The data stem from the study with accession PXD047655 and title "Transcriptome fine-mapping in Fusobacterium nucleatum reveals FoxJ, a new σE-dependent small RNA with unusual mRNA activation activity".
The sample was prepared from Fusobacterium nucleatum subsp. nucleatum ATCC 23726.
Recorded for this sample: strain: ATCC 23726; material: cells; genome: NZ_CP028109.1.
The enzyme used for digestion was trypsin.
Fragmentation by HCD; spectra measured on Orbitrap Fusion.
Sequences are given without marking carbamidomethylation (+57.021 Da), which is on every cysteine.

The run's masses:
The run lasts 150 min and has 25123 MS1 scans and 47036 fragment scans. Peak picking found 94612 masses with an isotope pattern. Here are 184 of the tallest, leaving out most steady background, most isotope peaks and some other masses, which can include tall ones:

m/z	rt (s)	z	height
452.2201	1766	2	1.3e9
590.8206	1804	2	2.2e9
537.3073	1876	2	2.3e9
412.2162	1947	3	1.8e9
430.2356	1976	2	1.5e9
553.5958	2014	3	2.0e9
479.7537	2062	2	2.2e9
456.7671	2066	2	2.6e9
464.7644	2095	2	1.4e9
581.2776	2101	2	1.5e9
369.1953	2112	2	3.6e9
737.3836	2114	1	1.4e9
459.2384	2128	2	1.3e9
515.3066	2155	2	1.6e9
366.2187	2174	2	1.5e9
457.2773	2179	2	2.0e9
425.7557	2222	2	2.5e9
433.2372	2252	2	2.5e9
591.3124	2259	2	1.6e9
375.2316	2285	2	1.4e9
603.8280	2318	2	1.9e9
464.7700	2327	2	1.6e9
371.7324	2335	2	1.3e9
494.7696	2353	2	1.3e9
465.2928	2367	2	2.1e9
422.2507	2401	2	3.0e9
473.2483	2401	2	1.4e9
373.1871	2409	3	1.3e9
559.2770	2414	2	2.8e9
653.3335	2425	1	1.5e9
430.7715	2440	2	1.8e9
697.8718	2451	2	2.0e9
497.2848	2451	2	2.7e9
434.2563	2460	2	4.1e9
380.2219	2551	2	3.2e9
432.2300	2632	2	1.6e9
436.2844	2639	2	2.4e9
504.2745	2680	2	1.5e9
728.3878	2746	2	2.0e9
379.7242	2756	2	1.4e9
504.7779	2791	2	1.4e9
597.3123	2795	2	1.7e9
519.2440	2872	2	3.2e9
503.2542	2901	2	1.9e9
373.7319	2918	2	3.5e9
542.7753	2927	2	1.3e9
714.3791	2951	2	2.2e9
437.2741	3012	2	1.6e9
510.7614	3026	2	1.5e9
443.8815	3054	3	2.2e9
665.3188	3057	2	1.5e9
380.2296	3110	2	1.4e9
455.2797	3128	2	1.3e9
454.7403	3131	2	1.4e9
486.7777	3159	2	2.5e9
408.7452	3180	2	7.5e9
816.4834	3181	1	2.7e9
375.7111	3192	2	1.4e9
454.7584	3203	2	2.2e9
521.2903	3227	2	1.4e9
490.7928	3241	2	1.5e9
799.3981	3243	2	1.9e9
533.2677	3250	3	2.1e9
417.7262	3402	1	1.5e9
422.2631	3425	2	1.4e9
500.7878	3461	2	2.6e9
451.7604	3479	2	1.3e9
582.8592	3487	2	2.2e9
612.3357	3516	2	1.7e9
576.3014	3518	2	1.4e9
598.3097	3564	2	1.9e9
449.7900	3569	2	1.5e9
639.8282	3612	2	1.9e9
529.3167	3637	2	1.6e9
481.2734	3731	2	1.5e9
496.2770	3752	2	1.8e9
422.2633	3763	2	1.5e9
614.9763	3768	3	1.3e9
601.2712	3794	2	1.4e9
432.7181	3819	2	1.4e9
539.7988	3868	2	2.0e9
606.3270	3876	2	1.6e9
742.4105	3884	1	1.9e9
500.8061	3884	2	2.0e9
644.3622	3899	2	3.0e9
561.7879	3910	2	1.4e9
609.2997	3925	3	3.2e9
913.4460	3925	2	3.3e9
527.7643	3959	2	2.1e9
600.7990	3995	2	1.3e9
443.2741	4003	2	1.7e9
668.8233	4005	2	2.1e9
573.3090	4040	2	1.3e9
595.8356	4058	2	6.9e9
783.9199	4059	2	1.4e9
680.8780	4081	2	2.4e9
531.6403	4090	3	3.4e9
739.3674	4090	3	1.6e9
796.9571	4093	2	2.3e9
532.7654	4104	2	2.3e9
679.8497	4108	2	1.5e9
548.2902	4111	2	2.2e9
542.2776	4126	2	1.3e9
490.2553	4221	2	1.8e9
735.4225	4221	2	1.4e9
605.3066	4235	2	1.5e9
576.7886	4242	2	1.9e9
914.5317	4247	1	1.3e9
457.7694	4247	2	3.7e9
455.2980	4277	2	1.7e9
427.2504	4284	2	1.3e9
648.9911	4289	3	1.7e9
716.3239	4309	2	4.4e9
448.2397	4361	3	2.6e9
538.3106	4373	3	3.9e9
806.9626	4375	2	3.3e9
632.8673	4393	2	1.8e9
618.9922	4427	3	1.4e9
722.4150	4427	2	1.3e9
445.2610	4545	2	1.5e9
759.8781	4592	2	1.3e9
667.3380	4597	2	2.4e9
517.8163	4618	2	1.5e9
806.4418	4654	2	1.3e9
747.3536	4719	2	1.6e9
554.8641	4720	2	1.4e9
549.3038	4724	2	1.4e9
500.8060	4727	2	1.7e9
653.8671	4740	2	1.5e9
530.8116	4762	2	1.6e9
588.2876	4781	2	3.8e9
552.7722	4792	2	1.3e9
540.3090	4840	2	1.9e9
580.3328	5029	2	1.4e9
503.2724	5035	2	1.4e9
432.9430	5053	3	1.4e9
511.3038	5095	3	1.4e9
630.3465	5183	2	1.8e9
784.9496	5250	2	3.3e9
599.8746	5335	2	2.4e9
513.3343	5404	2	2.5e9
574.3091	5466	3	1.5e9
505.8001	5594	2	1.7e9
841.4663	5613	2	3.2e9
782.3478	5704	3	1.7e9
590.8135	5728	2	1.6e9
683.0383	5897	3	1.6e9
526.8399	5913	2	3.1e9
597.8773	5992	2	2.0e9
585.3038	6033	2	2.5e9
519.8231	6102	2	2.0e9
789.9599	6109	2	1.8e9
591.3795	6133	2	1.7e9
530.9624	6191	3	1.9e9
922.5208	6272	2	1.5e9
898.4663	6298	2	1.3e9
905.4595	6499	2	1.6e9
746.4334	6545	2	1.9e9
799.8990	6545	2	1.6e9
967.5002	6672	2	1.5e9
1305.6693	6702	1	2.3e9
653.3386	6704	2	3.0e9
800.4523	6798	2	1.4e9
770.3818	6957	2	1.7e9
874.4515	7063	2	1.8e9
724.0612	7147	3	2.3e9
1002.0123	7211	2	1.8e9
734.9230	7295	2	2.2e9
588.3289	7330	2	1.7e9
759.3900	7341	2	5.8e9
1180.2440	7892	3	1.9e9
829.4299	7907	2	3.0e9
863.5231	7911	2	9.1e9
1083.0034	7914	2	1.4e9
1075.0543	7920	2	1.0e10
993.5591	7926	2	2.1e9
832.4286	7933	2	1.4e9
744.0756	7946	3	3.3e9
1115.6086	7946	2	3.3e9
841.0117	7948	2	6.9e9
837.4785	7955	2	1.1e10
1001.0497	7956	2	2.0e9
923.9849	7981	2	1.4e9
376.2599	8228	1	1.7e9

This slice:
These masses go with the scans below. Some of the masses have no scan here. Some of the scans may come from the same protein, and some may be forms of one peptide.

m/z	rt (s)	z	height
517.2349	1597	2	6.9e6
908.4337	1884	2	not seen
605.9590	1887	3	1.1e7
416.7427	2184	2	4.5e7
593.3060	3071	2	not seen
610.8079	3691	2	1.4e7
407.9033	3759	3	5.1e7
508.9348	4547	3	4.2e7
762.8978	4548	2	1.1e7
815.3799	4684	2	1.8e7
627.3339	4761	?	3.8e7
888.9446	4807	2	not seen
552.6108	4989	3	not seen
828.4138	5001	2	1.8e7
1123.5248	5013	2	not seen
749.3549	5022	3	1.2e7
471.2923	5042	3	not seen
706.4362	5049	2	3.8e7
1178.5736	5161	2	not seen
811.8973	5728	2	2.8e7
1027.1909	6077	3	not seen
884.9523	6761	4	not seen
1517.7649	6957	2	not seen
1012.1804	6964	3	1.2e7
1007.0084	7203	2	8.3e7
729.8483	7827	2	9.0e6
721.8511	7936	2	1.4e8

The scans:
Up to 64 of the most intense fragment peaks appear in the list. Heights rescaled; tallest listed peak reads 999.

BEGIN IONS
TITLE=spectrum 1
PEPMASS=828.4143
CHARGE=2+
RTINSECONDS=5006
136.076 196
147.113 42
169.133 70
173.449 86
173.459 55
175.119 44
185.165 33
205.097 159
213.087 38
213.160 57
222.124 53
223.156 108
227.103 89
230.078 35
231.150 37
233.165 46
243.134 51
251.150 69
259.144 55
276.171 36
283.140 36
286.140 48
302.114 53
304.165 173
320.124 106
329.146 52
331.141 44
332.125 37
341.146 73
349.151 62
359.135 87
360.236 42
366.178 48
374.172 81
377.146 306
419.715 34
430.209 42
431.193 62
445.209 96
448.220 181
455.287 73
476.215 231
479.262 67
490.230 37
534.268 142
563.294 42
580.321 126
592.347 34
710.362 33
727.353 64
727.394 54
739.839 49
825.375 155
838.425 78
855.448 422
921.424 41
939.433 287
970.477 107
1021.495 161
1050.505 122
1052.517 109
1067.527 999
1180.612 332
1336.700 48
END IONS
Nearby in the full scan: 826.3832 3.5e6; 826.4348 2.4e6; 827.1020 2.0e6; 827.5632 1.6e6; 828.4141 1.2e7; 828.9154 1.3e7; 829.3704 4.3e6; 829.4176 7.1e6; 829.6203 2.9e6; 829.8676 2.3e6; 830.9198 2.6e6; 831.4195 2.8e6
Fragment annotation: 147.11 y1, 360.24 y3, 580.32 y5, 727.39 y6, 855.45 y7, 970.48 y8, 1067.53 y9, 534.27 y9^2, 1180.61 y10, 1336.70 y12, 320.12 b3, 377.15 b4, 476.22 b5, 563.29 y5-NH3, 710.36 y6-NH3, 838.43 y7-NH3, 419.72 y7-NH3^2, 1050.51 y9-NH3, 302.11 b3-H2O, 359.14 b4-H2O, 349.15 a4, 448.22 a5, 185.17 internal VL-CO, 205.10 internal FG, 213.09 internal PD, 213.16 internal VL, 304.17 internal FGV, 341.15 internal PDQ, 136.08 immonium Y
Best hit: GDFGVLPDQFGYGRK (98%)
Source protein: Uncharacterized protein (HMPREF0397_0245, D5RAL0)
Further peaks fit a co-eluting peptide: HIDLLSDQTSCHAVYDGGYCPVGTSFEER (4+), giving 175.12 y1, 251.15 b2, 366.18 b3, 479.26 b4, 592.35 b5, 825.38 y7, 1021.50 y9

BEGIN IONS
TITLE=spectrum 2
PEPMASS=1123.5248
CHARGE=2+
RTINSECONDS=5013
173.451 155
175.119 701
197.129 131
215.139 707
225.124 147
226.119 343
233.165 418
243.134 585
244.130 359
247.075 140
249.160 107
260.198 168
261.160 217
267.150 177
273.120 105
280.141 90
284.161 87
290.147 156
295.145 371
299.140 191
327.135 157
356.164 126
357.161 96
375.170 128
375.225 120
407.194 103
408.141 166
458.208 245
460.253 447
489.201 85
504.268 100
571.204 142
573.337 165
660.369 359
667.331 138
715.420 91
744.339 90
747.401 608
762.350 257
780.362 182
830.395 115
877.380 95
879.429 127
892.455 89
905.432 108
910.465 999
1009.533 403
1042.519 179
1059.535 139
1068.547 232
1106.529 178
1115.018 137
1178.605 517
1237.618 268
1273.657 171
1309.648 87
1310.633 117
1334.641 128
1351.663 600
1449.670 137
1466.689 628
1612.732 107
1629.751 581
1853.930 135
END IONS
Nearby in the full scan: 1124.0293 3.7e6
Fragment annotation: 175.12 y1, 290.15 y2, 460.25 y4, 573.34 y5, 660.37 y6, 747.40 y7, 910.47 y8, 1009.53 y9, 1237.62 y11, 1351.66 y12, 1466.69 y13, 1629.75 y14, 879.43 y15^2, 243.13 b2, 489.20 b4, 780.36 b6, 273.12 y2-NH3, 892.46 y8-H2O, 1334.64 y12-NH3, 667.33 y12-H2O^2, 1449.67 y13-NH3, 1612.73 y14-NH3, 225.12 b2-H2O, 356.16 b3-H2O, 762.35 b6-H2O, 877.38 b7-H2O, 215.14 a2, 1115.02 parent-NH3^2, 244.13 internal DK, 247.08 internal MD, 375.17 internal MDK, 407.19 internal DKY
Best hit: ELMDKYDNNNVYSSLGLDR (99%)
Source protein: Organic solvent tolerance protein OstA (HMPREF0397_0253, D5RAL8)

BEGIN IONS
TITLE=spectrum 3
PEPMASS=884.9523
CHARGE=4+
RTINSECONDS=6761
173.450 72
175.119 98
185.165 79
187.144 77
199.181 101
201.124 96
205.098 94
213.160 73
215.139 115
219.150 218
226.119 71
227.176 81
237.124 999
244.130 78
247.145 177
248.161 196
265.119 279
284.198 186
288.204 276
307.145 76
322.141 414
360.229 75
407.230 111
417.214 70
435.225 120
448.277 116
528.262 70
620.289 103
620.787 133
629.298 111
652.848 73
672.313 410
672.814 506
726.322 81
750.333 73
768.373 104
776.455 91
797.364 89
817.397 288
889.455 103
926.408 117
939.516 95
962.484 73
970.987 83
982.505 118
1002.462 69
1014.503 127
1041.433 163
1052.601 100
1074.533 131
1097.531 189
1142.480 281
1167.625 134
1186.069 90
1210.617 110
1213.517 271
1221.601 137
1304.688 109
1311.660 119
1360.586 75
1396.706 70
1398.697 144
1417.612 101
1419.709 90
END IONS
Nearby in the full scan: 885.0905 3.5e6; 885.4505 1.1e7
Fragment annotation: 248.16 y2, 448.28 y4, 776.46 y7, 939.52 y8, 1052.60 y9, 1167.63 y10, 1304.69 y11, 652.85 y11^2, 1419.71 y12, 889.46 y16^2, 970.99 y17^2, 1014.50 y18^2, 1186.07 y21^2, 265.12 b2, 322.14 b3, 435.23 b4, 1396.71 b12, 417.21 b4-H2O, 237.12 a2, 407.23 a4, 284.20 internal GLL
Best hit: TYGLLVYDKIDDISYGSTIDHDLYTNLSLTK (99%)
Source protein: Organic solvent tolerance protein OstA (HMPREF0397_0253, D5RAL8)

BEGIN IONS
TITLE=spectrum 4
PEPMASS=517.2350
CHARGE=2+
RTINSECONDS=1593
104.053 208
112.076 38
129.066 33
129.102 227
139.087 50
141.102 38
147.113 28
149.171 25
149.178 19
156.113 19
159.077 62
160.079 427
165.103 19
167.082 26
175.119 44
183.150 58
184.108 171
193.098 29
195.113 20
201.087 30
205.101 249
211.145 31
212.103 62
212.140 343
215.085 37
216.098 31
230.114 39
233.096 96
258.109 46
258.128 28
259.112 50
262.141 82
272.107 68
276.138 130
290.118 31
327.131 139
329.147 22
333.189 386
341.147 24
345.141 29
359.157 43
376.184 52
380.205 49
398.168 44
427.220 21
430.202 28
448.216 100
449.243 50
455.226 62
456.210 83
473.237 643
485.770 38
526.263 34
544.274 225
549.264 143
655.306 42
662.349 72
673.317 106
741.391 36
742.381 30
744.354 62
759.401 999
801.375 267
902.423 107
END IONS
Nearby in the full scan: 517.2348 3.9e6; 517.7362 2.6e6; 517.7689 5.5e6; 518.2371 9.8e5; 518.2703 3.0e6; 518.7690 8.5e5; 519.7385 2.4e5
Fragment annotation: 147.11 y1, 262.14 y2, 376.18 y3, 473.24 y4, 544.27 y5, 673.32 y6, 744.35 y7, 801.38 y8, 902.42 y9, 233.10 b2, 290.12 b3, 129.10 y1-H2O, 359.16 y3-NH3, 455.23 y4-H2O, 456.21 y4-NH3, 526.26 y5-H2O, 655.31 y6-H2O, 215.09 b2-H2O, 272.11 b3-H2O, 205.10 a2, 212.10 internal TGA-H2O, 230.11 internal TGA, 258.11 internal GAE, 327.13 internal PND, 329.15 internal GAEA, 398.17 internal APND, 104.05 immonium M
Best hit: MTGAEAPNDK (99%)
Source protein: Organic solvent tolerance protein OstA (HMPREF0397_0253, D5RAL8)

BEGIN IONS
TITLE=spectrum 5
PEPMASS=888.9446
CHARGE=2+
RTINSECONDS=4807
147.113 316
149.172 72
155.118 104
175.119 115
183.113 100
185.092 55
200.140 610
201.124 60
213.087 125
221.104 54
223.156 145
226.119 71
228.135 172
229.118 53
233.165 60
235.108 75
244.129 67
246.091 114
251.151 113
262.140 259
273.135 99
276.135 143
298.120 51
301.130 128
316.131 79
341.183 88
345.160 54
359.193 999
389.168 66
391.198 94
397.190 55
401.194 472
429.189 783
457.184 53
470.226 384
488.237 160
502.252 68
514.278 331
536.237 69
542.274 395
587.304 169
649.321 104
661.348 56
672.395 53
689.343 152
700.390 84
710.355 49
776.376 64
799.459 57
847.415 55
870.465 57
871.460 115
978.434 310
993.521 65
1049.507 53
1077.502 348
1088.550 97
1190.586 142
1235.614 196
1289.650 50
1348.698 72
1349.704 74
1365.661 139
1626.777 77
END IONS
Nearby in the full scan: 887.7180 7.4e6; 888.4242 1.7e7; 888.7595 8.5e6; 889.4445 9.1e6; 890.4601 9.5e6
Fragment annotation: 147.11 y1, 262.14 y2, 359.19 y3, 488.24 y4, 587.30 y5, 700.39 y6, 799.46 y7, 1088.55 y10, 1235.61 y11, 1348.70 y12, 429.19 b4, 542.27 b5, 689.34 b6, 776.38 b7, 978.43 b9, 1077.50 b10, 1190.59 b11, 1289.65 b12, 244.13 y2-H2O, 341.18 y3-H2O, 470.23 y4-H2O, 401.19 a4, 514.28 a5, 661.35 a6, 1049.51 a10, 185.09 internal PD-CO, 201.12 internal VE-CO, 213.09 internal PD, 223.16 internal HI-CO, 229.12 internal VE, 235.11 internal FS, 251.15 internal HI, 273.14 internal YH-CO, 301.13 internal YH, 389.17 internal SSDV, 1349.70 y12 isotope
Best hit: AGYHIFSSDVIVEPDK (35%); or AGYHIFSSDVLVEPDK (30%); or AGYHLFSSDVLVEPDK (30%)
Source protein: Organic solvent tolerance protein OstA (HMPREF0397_0253, D5RAL8)

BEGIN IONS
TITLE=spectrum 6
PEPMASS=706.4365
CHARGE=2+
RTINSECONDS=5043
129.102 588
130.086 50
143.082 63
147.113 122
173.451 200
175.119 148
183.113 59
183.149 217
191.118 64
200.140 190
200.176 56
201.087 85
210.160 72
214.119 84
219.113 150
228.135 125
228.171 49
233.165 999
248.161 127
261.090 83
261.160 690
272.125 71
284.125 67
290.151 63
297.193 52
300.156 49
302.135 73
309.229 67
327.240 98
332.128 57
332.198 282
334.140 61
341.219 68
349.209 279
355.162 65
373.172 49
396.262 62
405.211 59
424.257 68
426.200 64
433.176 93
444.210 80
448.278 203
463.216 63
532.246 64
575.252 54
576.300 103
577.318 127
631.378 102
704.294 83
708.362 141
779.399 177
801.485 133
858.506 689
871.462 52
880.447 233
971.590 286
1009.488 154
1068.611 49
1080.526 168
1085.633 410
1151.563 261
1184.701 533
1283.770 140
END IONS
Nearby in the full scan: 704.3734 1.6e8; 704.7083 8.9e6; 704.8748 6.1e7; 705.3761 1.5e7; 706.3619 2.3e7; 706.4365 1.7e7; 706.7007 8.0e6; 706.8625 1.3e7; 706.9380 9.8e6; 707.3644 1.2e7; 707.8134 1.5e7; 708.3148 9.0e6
Fragment annotation: 175.12 y1, 405.21 y3, 631.38 y5, 801.49 y7, 858.51 y8, 971.59 y9, 1085.63 y10, 1184.70 y11, 1283.77 y12, 228.17 b2, 327.24 b3, 1068.61 y10-NH3, 210.16 b2-H2O, 309.23 b3-H2O, 424.26 b4-NH3, 297.19 b6-H2O^2, 200.18 a2, 228.14 internal LGG, 341.22 internal LGGI
Best hit: KVVNLGGILITER (99%)
Source protein: Uncharacterized protein (HMPREF0397_0245, D5RAL0)
Further peaks fit a co-eluting peptide: LFAAETAMEVTTK (2+), giving 147.11 y1, 248.16 y2, 261.16 b2, 332.20 b3, 349.21 y3, 448.28 y4, 577.32 y5, 708.36 y6, 779.40 y7, 880.45 y8, 1009.49 y9, 1080.53 y10, 1151.56 y11

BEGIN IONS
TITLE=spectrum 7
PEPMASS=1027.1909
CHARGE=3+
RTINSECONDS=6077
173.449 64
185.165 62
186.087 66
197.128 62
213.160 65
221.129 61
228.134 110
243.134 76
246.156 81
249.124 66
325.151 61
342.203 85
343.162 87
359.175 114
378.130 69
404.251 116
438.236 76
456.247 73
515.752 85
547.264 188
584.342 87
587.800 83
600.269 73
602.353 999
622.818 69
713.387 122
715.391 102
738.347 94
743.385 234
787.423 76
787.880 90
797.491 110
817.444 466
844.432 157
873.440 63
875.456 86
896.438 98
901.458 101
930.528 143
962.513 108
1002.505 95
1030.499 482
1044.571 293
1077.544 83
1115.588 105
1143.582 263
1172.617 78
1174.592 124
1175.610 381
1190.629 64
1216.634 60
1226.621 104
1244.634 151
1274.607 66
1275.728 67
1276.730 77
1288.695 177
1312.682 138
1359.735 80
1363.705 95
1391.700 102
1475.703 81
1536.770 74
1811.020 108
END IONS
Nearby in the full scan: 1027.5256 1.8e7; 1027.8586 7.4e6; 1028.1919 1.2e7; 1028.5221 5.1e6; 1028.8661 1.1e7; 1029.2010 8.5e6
Fragment annotation: 404.25 y4, 602.35 y6, 817.44 y8, 930.53 y9, 1044.57 y10, 1175.61 y11, 1288.70 y12, 1359.74 y13, 547.26 b4, 743.39 b6, 844.43 b7, 901.46 b8, 1030.50 b9, 515.75 b9^2, 1143.58 b10, 1244.63 b11, 622.82 b11^2, 1391.70 b12, 896.44 b16^2, 584.34 y6-H2O, 713.39 y7-NH3, 1226.62 b11-H2O, 715.39 a6, 1002.51 a9, 1115.59 a10, 1216.63 a11, 1363.71 a12, 186.09 internal NA, 197.13 internal PV, 221.13 internal TF-CO, 228.13 internal NI, 243.13 internal EI, 249.12 internal TF, 343.16 internal PTGS, 359.18 internal LMN, 456.25 internal PTGSI
Best hit: FQRDPVTGEITFTNNALMNISQPTGSIK (99%)
Source protein: Organic solvent tolerance protein OstA (HMPREF0397_0253, D5RAL8)

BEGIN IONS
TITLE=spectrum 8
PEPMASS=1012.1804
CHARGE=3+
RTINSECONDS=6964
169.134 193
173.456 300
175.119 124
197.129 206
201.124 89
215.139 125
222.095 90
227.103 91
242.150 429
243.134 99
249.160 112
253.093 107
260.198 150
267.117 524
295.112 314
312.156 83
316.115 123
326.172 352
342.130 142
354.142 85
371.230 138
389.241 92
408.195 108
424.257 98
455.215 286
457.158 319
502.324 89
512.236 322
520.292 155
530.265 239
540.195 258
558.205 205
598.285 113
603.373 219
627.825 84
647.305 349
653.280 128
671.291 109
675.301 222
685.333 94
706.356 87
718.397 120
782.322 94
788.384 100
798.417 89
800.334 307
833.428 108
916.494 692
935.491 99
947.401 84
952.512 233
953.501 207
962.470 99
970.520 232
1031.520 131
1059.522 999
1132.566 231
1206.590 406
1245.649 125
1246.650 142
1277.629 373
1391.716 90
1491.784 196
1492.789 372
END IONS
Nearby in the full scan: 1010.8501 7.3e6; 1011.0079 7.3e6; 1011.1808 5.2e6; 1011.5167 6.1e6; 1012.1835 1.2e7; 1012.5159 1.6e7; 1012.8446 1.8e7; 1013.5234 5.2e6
Fragment annotation: 260.20 y2, 389.24 y3, 502.32 y4, 603.37 y5, 718.40 y6, 833.43 y7, 962.47 y8, 1059.52 y9, 530.27 y9^2, 1206.59 y10, 1277.63 y11, 242.15 b2, 970.52 b9, 371.23 y3-H2O, 424.26 b4-H2O, 952.51 b9-H2O, 953.50 b9-NH3, 316.12 internal EEG, 326.17 internal PVE, 342.13 internal PED, 455.22 internal PVEE, 457.16 internal PEDD, 512.24 internal PVEEG, 558.21 internal PEDDT, 671.29 internal PEDDTI, 675.30 internal PVEEGY
Best hit: LQISLDNSVPVEEGYIAFPEDDTIEIK (90%)
Source protein: Uncharacterized protein (HMPREF0397_0245, D5RAL0)

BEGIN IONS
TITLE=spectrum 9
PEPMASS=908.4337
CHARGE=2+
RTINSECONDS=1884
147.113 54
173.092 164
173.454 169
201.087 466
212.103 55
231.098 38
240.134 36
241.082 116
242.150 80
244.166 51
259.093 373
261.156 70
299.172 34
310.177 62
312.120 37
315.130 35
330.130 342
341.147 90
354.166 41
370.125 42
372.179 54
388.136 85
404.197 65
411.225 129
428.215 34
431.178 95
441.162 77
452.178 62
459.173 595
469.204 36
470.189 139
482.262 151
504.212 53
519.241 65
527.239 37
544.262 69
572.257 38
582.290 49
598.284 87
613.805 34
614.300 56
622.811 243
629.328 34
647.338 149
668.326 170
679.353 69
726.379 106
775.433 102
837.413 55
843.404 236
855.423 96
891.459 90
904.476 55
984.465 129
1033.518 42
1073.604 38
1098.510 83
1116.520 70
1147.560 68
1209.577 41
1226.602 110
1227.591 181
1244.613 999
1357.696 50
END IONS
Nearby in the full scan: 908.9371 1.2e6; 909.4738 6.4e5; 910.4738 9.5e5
Fragment annotation: 147.11 y1, 261.16 y2, 519.24 y4, 647.34 y5, 775.43 y6, 904.48 y7, 1033.52 y8, 1147.56 y9, 1244.61 y10, 622.81 y10^2, 1357.70 y11, 679.35 y11^2, 201.09 b2, 330.13 b3, 459.17 b4, 572.26 b5, 629.33 y5-H2O, 1226.60 y10-H2O, 1227.59 y10-NH3, 613.81 y10-H2O^2, 614.30 y10-NH3^2, 312.12 b3-H2O, 441.16 b4-H2O, 173.09 a2, 431.18 a4, 544.26 a5, 212.10 internal PN, 231.10 internal EE-CO, 241.08 internal EE-H2O, 259.09 internal EE, 341.15 internal PNE, 354.17 internal EEI-H2O, 370.13 internal EEE-H2O, 372.18 internal EEI, 388.14 internal EEE, 470.19 internal PNEE, 598.28 internal PNEEK, 726.38 internal PNEEKK
Best hit: AEEEIPNEEKKEENK (99%)
Source protein: Uncharacterized protein (HMPREF0397_0245, D5RAL0)

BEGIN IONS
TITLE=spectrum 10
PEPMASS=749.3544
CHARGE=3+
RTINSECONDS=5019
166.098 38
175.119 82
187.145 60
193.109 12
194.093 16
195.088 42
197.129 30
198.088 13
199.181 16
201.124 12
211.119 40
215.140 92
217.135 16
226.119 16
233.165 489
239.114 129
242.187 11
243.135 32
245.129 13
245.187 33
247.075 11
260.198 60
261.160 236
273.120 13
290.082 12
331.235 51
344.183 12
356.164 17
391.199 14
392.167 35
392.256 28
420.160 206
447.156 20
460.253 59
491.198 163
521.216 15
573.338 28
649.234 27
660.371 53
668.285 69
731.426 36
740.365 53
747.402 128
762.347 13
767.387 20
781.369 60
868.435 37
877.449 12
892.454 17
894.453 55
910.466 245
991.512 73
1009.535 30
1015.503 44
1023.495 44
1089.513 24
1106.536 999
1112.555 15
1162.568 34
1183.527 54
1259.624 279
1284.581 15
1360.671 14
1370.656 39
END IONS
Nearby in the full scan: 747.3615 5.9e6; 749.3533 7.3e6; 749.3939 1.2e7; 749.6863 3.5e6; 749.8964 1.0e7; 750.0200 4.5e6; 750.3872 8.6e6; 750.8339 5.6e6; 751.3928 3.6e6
Same neutral mass as scan 2, at another charge and at about the same time. Recurring here: scan 2's b2, y1, y4, y5, y6, y7, y8 and y9.
Fragment annotation: 175.12 y1, 460.25 y4, 573.34 y5, 660.37 y6, 747.40 y7, 910.47 y8, 1009.54 y9, 243.14 b2, 273.12 y2-NH3, 892.45 y8-H2O, 356.16 b3-H2O, 762.35 b6-H2O, 215.14 a2, 201.12 internal SL, 247.08 internal MD
Best hit: ELMDKYDNNNVYSSLGLDR (90%)
Source protein: Organic solvent tolerance protein OstA (HMPREF0397_0253, D5RAL8)

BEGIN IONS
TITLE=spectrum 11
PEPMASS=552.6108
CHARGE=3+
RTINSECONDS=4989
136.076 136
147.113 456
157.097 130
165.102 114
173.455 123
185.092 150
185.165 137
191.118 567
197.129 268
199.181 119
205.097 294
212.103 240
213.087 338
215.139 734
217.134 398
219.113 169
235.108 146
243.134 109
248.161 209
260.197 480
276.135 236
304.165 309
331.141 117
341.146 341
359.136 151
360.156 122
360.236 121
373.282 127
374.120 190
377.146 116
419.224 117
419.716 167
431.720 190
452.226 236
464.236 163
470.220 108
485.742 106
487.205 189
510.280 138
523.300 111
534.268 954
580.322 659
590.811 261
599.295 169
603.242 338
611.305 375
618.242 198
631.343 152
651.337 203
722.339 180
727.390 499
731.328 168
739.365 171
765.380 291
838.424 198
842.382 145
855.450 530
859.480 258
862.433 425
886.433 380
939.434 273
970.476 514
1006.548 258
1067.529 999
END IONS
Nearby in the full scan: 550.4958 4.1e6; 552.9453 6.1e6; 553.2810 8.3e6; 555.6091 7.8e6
Same neutral mass as scan 1, at another charge and at about the same time. Recurring here: that scan's y1, y3, y5, y6, y7, y8, y9 and y9^2.
Fragment annotation: 147.11 y1, 360.24 y3, 523.30 y4, 580.32 y5, 727.39 y6, 855.45 y7, 970.48 y8, 485.74 y8^2, 1067.53 y9, 534.27 y9^2, 590.81 y10^2, 377.15 b4, 838.42 y7-NH3, 419.72 y7-NH3^2, 631.34 y11-H2O^2, 359.14 b4-H2O, 304.17 internal FGV, 341.15 internal PDQ, 136.08 immonium Y
Best hit: GDFGVLPDQFGYGRK (98%)
Source protein: Uncharacterized protein (HMPREF0397_0245, D5RAL0)

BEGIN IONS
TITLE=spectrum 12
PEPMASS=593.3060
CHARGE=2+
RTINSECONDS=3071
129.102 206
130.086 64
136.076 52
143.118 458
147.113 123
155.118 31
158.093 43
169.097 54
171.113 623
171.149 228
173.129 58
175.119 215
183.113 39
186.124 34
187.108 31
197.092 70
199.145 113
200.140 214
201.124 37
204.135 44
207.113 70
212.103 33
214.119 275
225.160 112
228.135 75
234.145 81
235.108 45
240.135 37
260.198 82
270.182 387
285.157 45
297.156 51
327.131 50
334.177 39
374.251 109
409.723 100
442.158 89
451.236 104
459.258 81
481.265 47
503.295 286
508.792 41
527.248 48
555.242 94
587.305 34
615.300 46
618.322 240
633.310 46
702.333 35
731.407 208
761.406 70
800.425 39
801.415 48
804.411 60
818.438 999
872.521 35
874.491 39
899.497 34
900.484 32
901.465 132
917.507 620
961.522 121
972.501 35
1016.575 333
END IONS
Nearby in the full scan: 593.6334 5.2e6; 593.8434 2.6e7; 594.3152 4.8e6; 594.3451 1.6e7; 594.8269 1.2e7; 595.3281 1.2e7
Fragment annotation: 147.11 y1, 234.15 y2, 804.41 y7, 901.47 y8, 451.24 y8^2, 972.50 y9, 214.12 b2, 285.16 b3, 129.10 y1-H2O, 130.09 y1-NH3, 197.09 b2-NH3, 186.12 a2
Best hit: VNAPNDDLISK (90%)
Source protein: Uncharacterized protein (HMPREF0397_0245, D5RAL0)
Further peaks fit a co-eluting peptide: AVVVSLDEAKR (2+), giving 171.11 b2, 175.12 y1, 270.18 b3, 374.25 y3, 503.30 y4, 618.32 y5, 731.41 y6, 818.44 y7, 917.51 y8, 1016.58 y9

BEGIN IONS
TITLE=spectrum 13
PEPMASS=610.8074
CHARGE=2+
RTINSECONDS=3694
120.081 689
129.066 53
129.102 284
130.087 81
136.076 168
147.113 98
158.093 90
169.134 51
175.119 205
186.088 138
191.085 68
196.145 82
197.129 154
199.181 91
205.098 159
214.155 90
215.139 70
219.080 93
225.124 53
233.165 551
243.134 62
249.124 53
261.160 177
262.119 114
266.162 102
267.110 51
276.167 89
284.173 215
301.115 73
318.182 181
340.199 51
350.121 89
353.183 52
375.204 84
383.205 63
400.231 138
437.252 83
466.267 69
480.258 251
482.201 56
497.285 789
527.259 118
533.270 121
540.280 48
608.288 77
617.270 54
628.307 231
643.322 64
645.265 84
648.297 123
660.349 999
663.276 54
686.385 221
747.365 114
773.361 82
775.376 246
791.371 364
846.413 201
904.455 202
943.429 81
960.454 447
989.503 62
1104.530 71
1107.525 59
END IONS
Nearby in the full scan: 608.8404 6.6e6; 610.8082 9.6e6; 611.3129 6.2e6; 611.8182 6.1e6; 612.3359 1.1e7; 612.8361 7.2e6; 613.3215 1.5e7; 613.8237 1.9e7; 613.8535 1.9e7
Fragment annotation: 175.12 y1, 400.23 y3, 497.29 y4, 660.35 y5, 775.38 y6, 846.41 y7, 960.45 y8, 1107.53 y9, 261.16 b2, 375.20 b3, 158.09 y1-NH3, 383.21 y3-NH3, 480.26 y4-NH3, 643.32 y5-NH3, 943.43 y8-NH3, 233.17 a2, 186.09 internal NA, 262.12 internal FN, 301.12 internal NAD, 120.08 immonium F, 136.08 immonium Y
Best hit: LFNADYPPQR (99%)
Source protein: Uncharacterized protein (HMPREF0397_0245, D5RAL0)
Further peaks fit a co-eluting peptide: FGIIYTGGEHK (2+), giving 147.11 y1, 205.10 b2, 284.17 y2, 318.18 b3, 527.26 y5, 628.31 y6, 791.37 y7, 904.46 y8

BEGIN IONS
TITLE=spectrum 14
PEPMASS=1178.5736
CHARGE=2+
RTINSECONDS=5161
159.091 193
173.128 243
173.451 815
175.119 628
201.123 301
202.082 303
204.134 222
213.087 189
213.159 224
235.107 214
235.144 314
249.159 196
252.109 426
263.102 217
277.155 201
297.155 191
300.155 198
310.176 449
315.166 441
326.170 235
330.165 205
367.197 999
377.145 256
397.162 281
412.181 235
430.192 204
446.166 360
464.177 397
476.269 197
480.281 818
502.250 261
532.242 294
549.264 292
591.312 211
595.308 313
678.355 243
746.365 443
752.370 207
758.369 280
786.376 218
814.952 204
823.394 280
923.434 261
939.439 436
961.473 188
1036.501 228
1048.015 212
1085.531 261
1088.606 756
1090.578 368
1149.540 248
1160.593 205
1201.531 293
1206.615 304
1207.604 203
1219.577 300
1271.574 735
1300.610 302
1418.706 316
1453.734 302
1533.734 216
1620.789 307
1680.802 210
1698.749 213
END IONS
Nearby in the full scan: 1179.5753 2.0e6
Fragment annotation: 310.18 y2, 367.20 y3, 480.28 y4, 595.31 y5, 758.37 y6, 1418.71 y13, 1533.73 y14, 1680.80 y15, 263.10 b2, 377.15 b3, 464.18 b4, 823.39 b7, 446.17 b4-H2O, 235.11 a2, 297.16 internal NSL-H2O, 315.17 internal NSL, 430.19 internal DNSL
Best hit: FDNSLVFDGKSTVSTYDIGYK (99%)
Source protein: a variant or close relative of Organic solvent tolerance protein OstA (HMPREF0397_0253, D5RAL8)

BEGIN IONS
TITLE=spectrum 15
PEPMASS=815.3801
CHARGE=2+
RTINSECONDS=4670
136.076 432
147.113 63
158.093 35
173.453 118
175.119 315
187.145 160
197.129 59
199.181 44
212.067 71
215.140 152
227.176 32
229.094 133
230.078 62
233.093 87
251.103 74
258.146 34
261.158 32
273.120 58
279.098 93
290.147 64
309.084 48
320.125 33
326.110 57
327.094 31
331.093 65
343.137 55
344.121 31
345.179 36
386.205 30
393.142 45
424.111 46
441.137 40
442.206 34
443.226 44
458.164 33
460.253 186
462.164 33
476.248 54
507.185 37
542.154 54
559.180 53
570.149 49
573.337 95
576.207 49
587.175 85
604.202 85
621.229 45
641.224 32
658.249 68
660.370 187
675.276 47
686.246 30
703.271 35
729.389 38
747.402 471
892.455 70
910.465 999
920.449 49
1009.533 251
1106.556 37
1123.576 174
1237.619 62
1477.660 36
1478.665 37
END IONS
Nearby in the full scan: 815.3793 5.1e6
Relative to scan 2, the neutral mass is about 616.29 Da lighter. The peaks in common include scan 2's y2, y4, y5, y6, y7, y8, y9 and y11.
Fragment annotation: 175.12 y1, 290.15 y2, 460.25 y4, 573.34 y5, 660.37 y6, 747.40 y7, 910.47 y8, 1009.53 y9, 1123.58 y10, 1237.62 y11, 279.10 b2, 393.14 b3, 507.19 b4, 621.23 b5, 158.09 y1-NH3, 273.12 y2-NH3, 386.21 y3-NH3, 443.23 y4-NH3, 729.39 y7-H2O, 892.46 y8-H2O, 1106.56 y10-NH3, 604.20 b5-NH3, 703.27 b6-NH3, 251.10 a2, 229.09 internal NN, 230.08 internal DN, 258.15 internal SLG, 343.14 internal NNN, 344.12 internal DNN, 345.18 internal SSLG, 442.21 internal NNNV, 458.16 internal DNNN, 136.08 immonium Y
Best hit: YDNNNVYSSLGLDR (99%)
Source protein: Organic solvent tolerance protein OstA (HMPREF0397_0253, D5RAL8)

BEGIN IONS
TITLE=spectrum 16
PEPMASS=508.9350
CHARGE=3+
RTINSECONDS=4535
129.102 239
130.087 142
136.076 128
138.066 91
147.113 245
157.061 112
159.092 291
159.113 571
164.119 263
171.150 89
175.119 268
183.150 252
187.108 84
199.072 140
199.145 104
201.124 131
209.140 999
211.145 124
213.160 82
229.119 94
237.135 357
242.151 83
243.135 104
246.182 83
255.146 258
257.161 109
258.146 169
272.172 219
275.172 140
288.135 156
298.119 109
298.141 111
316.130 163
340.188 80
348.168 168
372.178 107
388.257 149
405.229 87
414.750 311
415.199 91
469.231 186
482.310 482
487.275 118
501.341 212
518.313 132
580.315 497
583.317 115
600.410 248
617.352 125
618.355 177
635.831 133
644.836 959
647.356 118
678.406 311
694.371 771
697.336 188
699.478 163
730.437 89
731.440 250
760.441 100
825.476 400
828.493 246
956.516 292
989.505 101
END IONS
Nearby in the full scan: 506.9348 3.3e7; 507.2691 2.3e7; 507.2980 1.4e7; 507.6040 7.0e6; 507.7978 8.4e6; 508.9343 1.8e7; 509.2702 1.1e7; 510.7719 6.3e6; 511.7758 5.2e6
Fragment annotation: 175.12 y1, 272.17 y2, 482.31 y4, 487.28 y8^2, 580.32 y9^2, 644.84 y10^2, 694.37 y11^2, 237.14 b2, 255.15 y2-NH3, 678.41 y6-NH3, 825.48 y7-NH3, 956.52 y8-NH3, 635.83 y10-H2O^2, 348.17 b3-H2O, 209.14 a2, 183.15 internal PI-CO, 201.12 internal VE-CO, 211.15 internal PI, 229.12 internal VE, 288.14 internal EW-CO, 298.12 internal EW-H2O, 316.13 internal EW, 415.20 internal VEW, 159.09 immonium W
Best hit: HVEWMFGRPIPR (99%)
Source protein: Uncharacterized protein (HMPREF0397_0245, D5RAL0)

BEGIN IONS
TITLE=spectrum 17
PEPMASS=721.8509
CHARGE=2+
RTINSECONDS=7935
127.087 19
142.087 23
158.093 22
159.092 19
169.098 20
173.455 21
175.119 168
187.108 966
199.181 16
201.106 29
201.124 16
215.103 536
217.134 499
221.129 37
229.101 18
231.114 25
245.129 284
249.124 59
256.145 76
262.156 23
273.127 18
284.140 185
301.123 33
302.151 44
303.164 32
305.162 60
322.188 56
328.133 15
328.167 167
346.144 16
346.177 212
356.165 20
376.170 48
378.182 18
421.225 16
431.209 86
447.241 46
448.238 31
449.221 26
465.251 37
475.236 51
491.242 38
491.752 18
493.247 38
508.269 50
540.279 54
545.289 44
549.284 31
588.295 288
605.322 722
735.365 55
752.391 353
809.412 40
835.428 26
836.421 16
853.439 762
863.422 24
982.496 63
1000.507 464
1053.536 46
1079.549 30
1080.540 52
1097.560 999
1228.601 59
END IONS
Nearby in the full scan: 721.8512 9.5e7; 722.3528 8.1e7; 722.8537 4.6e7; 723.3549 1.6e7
Fragment annotation: 175.12 y1, 322.19 y2, 508.27 y3, 605.32 y4, 752.39 y5, 853.44 y6, 1000.51 y7, 1097.56 y8, 549.28 y8^2, 1228.60 y9, 215.10 b2, 346.14 b3, 158.09 y1-NH3, 305.16 y2-NH3, 491.24 y3-NH3, 588.30 y4-NH3, 735.37 y5-NH3, 835.43 y6-H2O, 982.50 y7-H2O, 491.75 y7-H2O^2, 1079.55 y8-H2O, 1080.54 y8-NH3, 540.28 y8-H2O^2, 328.13 b3-H2O, 187.11 a2, 201.11 internal MP-CO, 217.13 internal PF-CO, 221.13 internal FT-CO, 229.10 internal MP, 231.11 internal FT-H2O, 245.13 internal PF, 249.12 internal FT, 256.15 internal PW-CO, 284.14 internal PW, 328.17 internal PFT-H2O, 346.18 internal PFT, 376.17 internal MPF, 431.21 internal FPW, 475.24 internal VMPF, 493.25 internal PFTF, 159.09 immonium W
Best hit: DVMPFTFPWFR (99%)
Source protein: Organic solvent tolerance protein OstA (HMPREF0397_0253, D5RAL8)

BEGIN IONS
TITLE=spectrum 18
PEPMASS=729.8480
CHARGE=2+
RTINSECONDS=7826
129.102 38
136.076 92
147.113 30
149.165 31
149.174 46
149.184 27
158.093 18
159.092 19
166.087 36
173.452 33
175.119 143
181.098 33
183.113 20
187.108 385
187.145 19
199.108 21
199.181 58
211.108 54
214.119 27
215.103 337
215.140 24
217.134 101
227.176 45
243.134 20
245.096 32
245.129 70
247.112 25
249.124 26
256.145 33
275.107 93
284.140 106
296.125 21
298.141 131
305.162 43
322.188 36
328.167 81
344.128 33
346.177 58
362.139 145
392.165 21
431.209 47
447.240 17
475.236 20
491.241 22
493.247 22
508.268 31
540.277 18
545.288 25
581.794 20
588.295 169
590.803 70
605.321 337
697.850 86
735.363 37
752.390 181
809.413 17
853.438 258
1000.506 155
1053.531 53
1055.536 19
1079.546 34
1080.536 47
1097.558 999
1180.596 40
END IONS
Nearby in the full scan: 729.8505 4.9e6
Compared with scan 17, the neutral mass is about 15.99 Da heavier. The peaks in common include that scan's y1, y2, y3, y4, y5, y6, y7 and y8. Shifted by that mass: that scan's b3 to 362.14.
Fragment annotation: 175.12 y1, 322.19 y2, 508.27 y3, 605.32 y4, 752.39 y5, 853.44 y6, 1000.51 y7, 1097.56 y8, 215.10 b2, 362.14 b3, 158.09 y1-NH3, 305.16 y2-NH3, 491.24 y3-NH3, 588.30 y4-NH3, 735.36 y5-NH3, 1079.55 y8-H2O, 1080.54 y8-NH3, 540.28 y8-H2O^2, 1180.60 y9-CH4SO, 298.14 b3-CH4SO, 344.13 b3-H2O, 187.11 a2, 697.85 parent-CH4SO^2, 217.13 internal PF-CO, 245.10 internal M[+15.9949]P, 245.13 internal PF, 247.11 internal VM[+15.9949], 249.12 internal FT, 256.15 internal PW-CO, 284.14 internal PW, 328.17 internal PFT-H2O, 346.18 internal PFT, 392.17 internal M[+15.9949]PF, 431.21 internal FPW, 493.25 internal PFTF, 159.09 immonium W
Best hit: DVM[+15.9949]PFTFPWFR (99%)
Source protein: Organic solvent tolerance protein OstA (HMPREF0397_0253, D5RAL8)

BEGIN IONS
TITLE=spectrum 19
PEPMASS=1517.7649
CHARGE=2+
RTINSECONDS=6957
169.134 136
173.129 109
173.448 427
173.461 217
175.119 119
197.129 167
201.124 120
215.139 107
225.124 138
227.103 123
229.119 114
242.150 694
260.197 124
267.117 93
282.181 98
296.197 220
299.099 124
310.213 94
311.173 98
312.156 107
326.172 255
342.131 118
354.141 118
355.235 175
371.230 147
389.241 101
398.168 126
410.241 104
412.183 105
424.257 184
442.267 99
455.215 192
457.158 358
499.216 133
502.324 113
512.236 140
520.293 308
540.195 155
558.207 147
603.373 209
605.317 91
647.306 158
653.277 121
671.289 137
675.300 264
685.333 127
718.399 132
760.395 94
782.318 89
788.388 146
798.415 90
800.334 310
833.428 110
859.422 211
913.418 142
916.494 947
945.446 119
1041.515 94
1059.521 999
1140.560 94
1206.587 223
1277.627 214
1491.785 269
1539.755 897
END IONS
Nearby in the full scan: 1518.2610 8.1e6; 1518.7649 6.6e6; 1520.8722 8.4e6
The same neutral mass as scan 8, in a different charge state and at about the same time. Shared peaks include scan 8's y3, y4, y5, y6, y7, y9, y10 and y11.
Fragment annotation: 260.20 y2, 389.24 y3, 502.32 y4, 603.37 y5, 718.40 y6, 833.43 y7, 1059.52 y9, 1206.59 y10, 1277.63 y11, 242.15 b2, 355.24 b3, 442.27 b4, 371.23 y3-H2O, 945.45 y8-NH3, 1041.52 y9-H2O, 225.12 b2-NH3, 424.26 b4-H2O, 296.20 internal VPV, 326.17 internal PVE, 342.13 internal PED, 455.22 internal PVEE, 457.16 internal PEDD, 512.24 internal PVEEG, 558.21 internal PEDDT, 671.29 internal PEDDTI, 675.30 internal PVEEGY
Best hit: LQISLDNSVPVEEGYIAFPEDDTIEIK (90%)
Source protein: Uncharacterized protein (HMPREF0397_0245, D5RAL0)

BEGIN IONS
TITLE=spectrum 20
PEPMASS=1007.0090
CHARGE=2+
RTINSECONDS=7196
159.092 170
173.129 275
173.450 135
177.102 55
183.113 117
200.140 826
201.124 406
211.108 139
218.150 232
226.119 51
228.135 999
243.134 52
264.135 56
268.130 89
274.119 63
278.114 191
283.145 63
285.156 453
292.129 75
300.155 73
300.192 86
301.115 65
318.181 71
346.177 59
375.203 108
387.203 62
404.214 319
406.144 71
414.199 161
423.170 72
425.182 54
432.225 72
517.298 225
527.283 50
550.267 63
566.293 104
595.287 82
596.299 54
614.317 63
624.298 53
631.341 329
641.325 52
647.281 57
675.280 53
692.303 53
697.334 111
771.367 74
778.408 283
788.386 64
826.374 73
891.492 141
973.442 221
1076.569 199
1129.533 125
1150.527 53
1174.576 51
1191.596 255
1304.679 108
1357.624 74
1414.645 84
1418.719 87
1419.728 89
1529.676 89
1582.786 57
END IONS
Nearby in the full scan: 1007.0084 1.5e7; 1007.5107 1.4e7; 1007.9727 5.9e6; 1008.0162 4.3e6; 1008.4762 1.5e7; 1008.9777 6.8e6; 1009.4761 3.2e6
Fragment annotation: 218.15 y2, 404.21 y4, 517.30 y5, 631.34 y6, 778.41 y7, 891.49 y8, 1076.57 y10, 1191.60 y11, 596.30 y11^2, 1304.68 y12, 1418.72 y13, 228.14 b2, 285.16 b3, 432.23 b4, 595.29 b5, 201.12 y2-NH3, 614.32 y6-NH3, 1174.58 y11-NH3, 211.11 b2-NH3, 268.13 b3-NH3, 692.30 b6-NH3, 200.14 a2, 278.11 internal YN, 300.16 internal LDA, 301.12 internal DAN, 318.18 internal IGF, 375.20 internal NLF, 414.20 internal NLDA, 425.18 internal FYN, 1419.73 y13 isotope
Best hit: NIGFYNLDANLFNLGEAK (99%)
Source protein: Organic solvent tolerance protein OstA (HMPREF0397_0253, D5RAL8)
Further peaks fit a co-eluting peptide: TVVWNGPMGVFEMSNFAK (2+), giving 300.19 b3, 566.29 y5, 697.33 y6, 826.37 y7, 973.44 y8, 1129.53 y10, 1357.62 y12, 1414.65 y13

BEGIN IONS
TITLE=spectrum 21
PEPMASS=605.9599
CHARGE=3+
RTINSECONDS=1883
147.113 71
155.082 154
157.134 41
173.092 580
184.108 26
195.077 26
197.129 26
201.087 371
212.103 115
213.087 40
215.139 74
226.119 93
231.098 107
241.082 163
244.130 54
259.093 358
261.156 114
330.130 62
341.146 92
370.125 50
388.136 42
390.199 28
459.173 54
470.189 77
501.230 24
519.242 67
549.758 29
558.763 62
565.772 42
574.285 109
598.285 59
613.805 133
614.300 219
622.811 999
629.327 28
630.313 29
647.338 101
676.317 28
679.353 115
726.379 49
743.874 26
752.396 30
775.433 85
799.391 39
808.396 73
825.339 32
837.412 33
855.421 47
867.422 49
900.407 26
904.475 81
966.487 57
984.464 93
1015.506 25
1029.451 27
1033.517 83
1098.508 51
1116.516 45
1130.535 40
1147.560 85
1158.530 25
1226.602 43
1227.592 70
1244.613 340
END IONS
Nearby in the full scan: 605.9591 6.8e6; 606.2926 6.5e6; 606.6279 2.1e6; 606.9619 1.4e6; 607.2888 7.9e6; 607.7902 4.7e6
The same neutral mass as scan 9, at another charge and at about the same time. Recurring here: scan 9's y5, y6, y7, y8, y9, y10, y10^2 and y11^2.
Fragment annotation: 147.11 y1, 261.16 y2, 390.20 y3, 519.24 y4, 647.34 y5, 775.43 y6, 904.48 y7, 1033.52 y8, 1147.56 y9, 574.29 y9^2, 1244.61 y10, 622.81 y10^2, 679.35 y11^2, 743.87 y12^2, 808.40 y13^2, 201.09 b2, 330.13 b3, 459.17 b4, 244.13 y2-NH3, 501.23 y4-H2O, 629.33 y5-H2O, 630.31 y5-NH3, 1015.51 y8-H2O, 1130.54 y9-NH3, 565.77 y9-NH3^2, 1226.60 y10-H2O, 1227.59 y10-NH3, 613.81 y10-H2O^2, 614.30 y10-NH3^2, 799.39 y13-H2O^2, 173.09 a2, 184.11 internal PN-CO, 212.10 internal PN, 231.10 internal EE-CO, 241.08 internal EE-H2O, 259.09 internal EE, 341.15 internal PNE, 370.13 internal EEE-H2O, 388.14 internal EEE, 470.19 internal PNEE, 598.29 internal PNEEK, 726.38 internal PNEEKK
Best hit: AEEEIPNEEKKEENK (99%)
Source protein: Uncharacterized protein (HMPREF0397_0245, D5RAL0)

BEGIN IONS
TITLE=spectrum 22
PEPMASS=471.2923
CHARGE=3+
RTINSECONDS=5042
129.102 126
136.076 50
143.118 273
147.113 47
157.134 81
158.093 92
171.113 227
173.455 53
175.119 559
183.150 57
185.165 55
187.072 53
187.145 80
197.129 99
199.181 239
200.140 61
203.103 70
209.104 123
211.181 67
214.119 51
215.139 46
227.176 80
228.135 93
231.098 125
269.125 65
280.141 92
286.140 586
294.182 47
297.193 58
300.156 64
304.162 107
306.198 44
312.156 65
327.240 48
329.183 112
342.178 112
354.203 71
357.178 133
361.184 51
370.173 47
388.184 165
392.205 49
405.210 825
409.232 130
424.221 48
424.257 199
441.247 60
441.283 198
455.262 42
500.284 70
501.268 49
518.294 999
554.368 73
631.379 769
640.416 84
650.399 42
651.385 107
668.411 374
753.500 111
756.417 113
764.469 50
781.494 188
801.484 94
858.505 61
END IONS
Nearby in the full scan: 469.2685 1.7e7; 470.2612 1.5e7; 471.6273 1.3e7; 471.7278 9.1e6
The same neutral mass as scan 6, in a different charge state and at about the same time. The peaks in common include that scan's b3, y1, y3, y5, y7 and y8.
Fragment annotation: 175.12 y1, 304.16 y2, 405.21 y3, 518.29 y4, 631.38 y5, 801.48 y7, 858.51 y8, 327.24 b3, 441.28 b4, 554.37 b5, 306.20 b6^2, 668.41 b7, 781.49 b8, 158.09 y1-NH3, 388.18 y3-NH3, 500.28 y4-H2O, 501.27 y4-NH3, 424.26 b4-NH3, 297.19 b6-H2O^2, 650.40 b7-H2O, 651.39 b7-NH3, 764.47 b8-NH3, 640.42 a7, 753.50 a8, 143.12 internal LG-CO, 171.11 internal LG, 187.15 internal IT-CO, 197.13 internal IT-H2O, 199.18 internal IL-CO, 200.14 internal NL-CO, 203.10 internal TE-CO, 214.12 internal VN, 215.14 internal IT, 227.18 internal IL, 228.14 internal NL, 231.10 internal TE, 342.18 internal NLGG
Best hit: KVVNLGGILITER (99%)
Source protein: Uncharacterized protein (HMPREF0397_0245, D5RAL0)

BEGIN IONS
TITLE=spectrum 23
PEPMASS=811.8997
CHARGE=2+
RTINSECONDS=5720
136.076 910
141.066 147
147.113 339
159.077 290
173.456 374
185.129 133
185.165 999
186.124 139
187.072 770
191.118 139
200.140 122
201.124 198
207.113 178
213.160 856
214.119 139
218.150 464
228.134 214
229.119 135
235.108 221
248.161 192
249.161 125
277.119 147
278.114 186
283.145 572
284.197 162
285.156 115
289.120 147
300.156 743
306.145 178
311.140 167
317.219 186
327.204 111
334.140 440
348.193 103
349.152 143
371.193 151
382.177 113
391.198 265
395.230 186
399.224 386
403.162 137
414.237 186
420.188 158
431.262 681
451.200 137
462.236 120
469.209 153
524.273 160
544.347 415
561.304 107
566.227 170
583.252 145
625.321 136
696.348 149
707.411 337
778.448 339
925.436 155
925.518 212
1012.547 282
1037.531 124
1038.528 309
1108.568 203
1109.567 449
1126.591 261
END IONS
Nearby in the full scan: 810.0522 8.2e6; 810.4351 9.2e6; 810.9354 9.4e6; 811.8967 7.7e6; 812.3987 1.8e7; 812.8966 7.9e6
Fragment annotation: 147.11 y1, 218.15 y2, 317.22 y3, 431.26 y4, 544.35 y5, 707.41 y6, 778.45 y7, 925.52 y8, 1012.55 y9, 1126.59 y10, 187.07 b2, 334.14 b3, 200.14 y2-H2O, 201.12 y2-NH3, 414.24 y4-NH3, 1109.57 y10-NH3, 159.08 a2, 306.15 a3, 186.12 internal NV-CO, 207.11 internal SF-CO, 214.12 internal NV, 228.13 internal IN, 235.11 internal SF, 277.12 internal EF, 278.11 internal YN, 283.15 internal FY-CO, 285.16 internal NVA, 311.14 internal FY, 327.20 internal INV, 348.19 internal AYI, 349.15 internal NSF, 382.18 internal FAY, 391.20 internal YIN, 420.19 internal NSFA, 462.24 internal AYIN, 469.21 internal SFAY, 136.08 immonium Y
Best hit: GEFYNSFAYINVAK (99%)
Source protein: Organic solvent tolerance protein OstA (HMPREF0397_0253, D5RAL8)
Further peaks fit a co-eluting peptide: VLADIALNNATEFTK (2+), giving 213.16 b2, 248.16 y2, 284.20 b3, 395.23 y3, 399.22 b4, 524.27 y4, 625.32 y5, 1037.53 y9, 1108.57 y10

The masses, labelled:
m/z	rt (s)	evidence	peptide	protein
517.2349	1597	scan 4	MTGAEAPNDK	Organic solvent tolerance protein OstA (D5RAL8)
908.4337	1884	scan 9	AEEEIPNEEKKEENK	Uncharacterized protein (D5RAL0)
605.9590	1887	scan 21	AEEEIPNEEKKEENK	Uncharacterized protein (D5RAL0)
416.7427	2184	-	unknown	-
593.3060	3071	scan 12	VNAPNDDLISK	Uncharacterized protein (D5RAL0)
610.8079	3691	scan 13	LFNADYPPQR	Uncharacterized protein (D5RAL0)
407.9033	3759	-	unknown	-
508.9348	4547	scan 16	HVEWMFGRPIPR	Uncharacterized protein (D5RAL0)
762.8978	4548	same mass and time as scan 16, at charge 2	HVEWMFGRPIPR	Uncharacterized protein (D5RAL0)
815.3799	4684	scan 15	YDNNNVYSSLGLDR	Organic solvent tolerance protein OstA (D5RAL8)
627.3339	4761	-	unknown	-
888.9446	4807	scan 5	AGYHIFSSDVIVEPDK (I or L uncertain)	Organic solvent tolerance protein OstA (D5RAL8)
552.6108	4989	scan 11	GDFGVLPDQFGYGRK	Uncharacterized protein (D5RAL0)
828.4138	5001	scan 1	GDFGVLPDQFGYGRK	Uncharacterized protein (D5RAL0)
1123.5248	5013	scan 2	ELMDKYDNNNVYSSLGLDR	Organic solvent tolerance protein OstA (D5RAL8)
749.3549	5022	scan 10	ELMDKYDNNNVYSSLGLDR	Organic solvent tolerance protein OstA (D5RAL8)
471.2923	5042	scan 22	KVVNLGGILITER	Uncharacterized protein (D5RAL0)
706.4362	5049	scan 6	KVVNLGGILITER	Uncharacterized protein (D5RAL0)
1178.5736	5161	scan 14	FDNSLVFDGKSTVSTYDIGYK	a variant or close relative of Organic solvent tolerance protein OstA (D5RAL8)
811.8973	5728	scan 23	GEFYNSFAYINVAK	Organic solvent tolerance protein OstA (D5RAL8)
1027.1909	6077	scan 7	FQRDPVTGEITFTNNALMNISQPTGSIK	Organic solvent tolerance protein OstA (D5RAL8)
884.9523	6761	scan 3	TYGLLVYDKIDDISYGSTIDHDLYTNLSLTK	Organic solvent tolerance protein OstA (D5RAL8)
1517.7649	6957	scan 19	LQISLDNSVPVEEGYIAFPEDDTIEIK	Uncharacterized protein (D5RAL0)
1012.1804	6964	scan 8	LQISLDNSVPVEEGYIAFPEDDTIEIK	Uncharacterized protein (D5RAL0)
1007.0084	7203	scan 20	NIGFYNLDANLFNLGEAK	Organic solvent tolerance protein OstA (D5RAL8)
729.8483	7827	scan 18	DVM[+15.9949]PFTFPWFR	Organic solvent tolerance protein OstA (D5RAL8)
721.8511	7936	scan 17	DVMPFTFPWFR	Organic solvent tolerance protein OstA (D5RAL8)

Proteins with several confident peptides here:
- Scans 1, 6, 8, 9, 11, 12, 13, 16, 19, 21 and 22: 7 peptides of Uncharacterized protein (HMPREF0397_0245, D5RAL0). These scans cover residues 62-99, 123-132, 172-198 and 210-236 of its 236 residues.
- Scans 2, 3, 4, 5, 7, 10, 14, 15, 17, 18, 20 and 23: 10 peptides of Organic solvent tolerance protein OstA (HMPREF0397_0253, D5RAL8) or of its close relatives.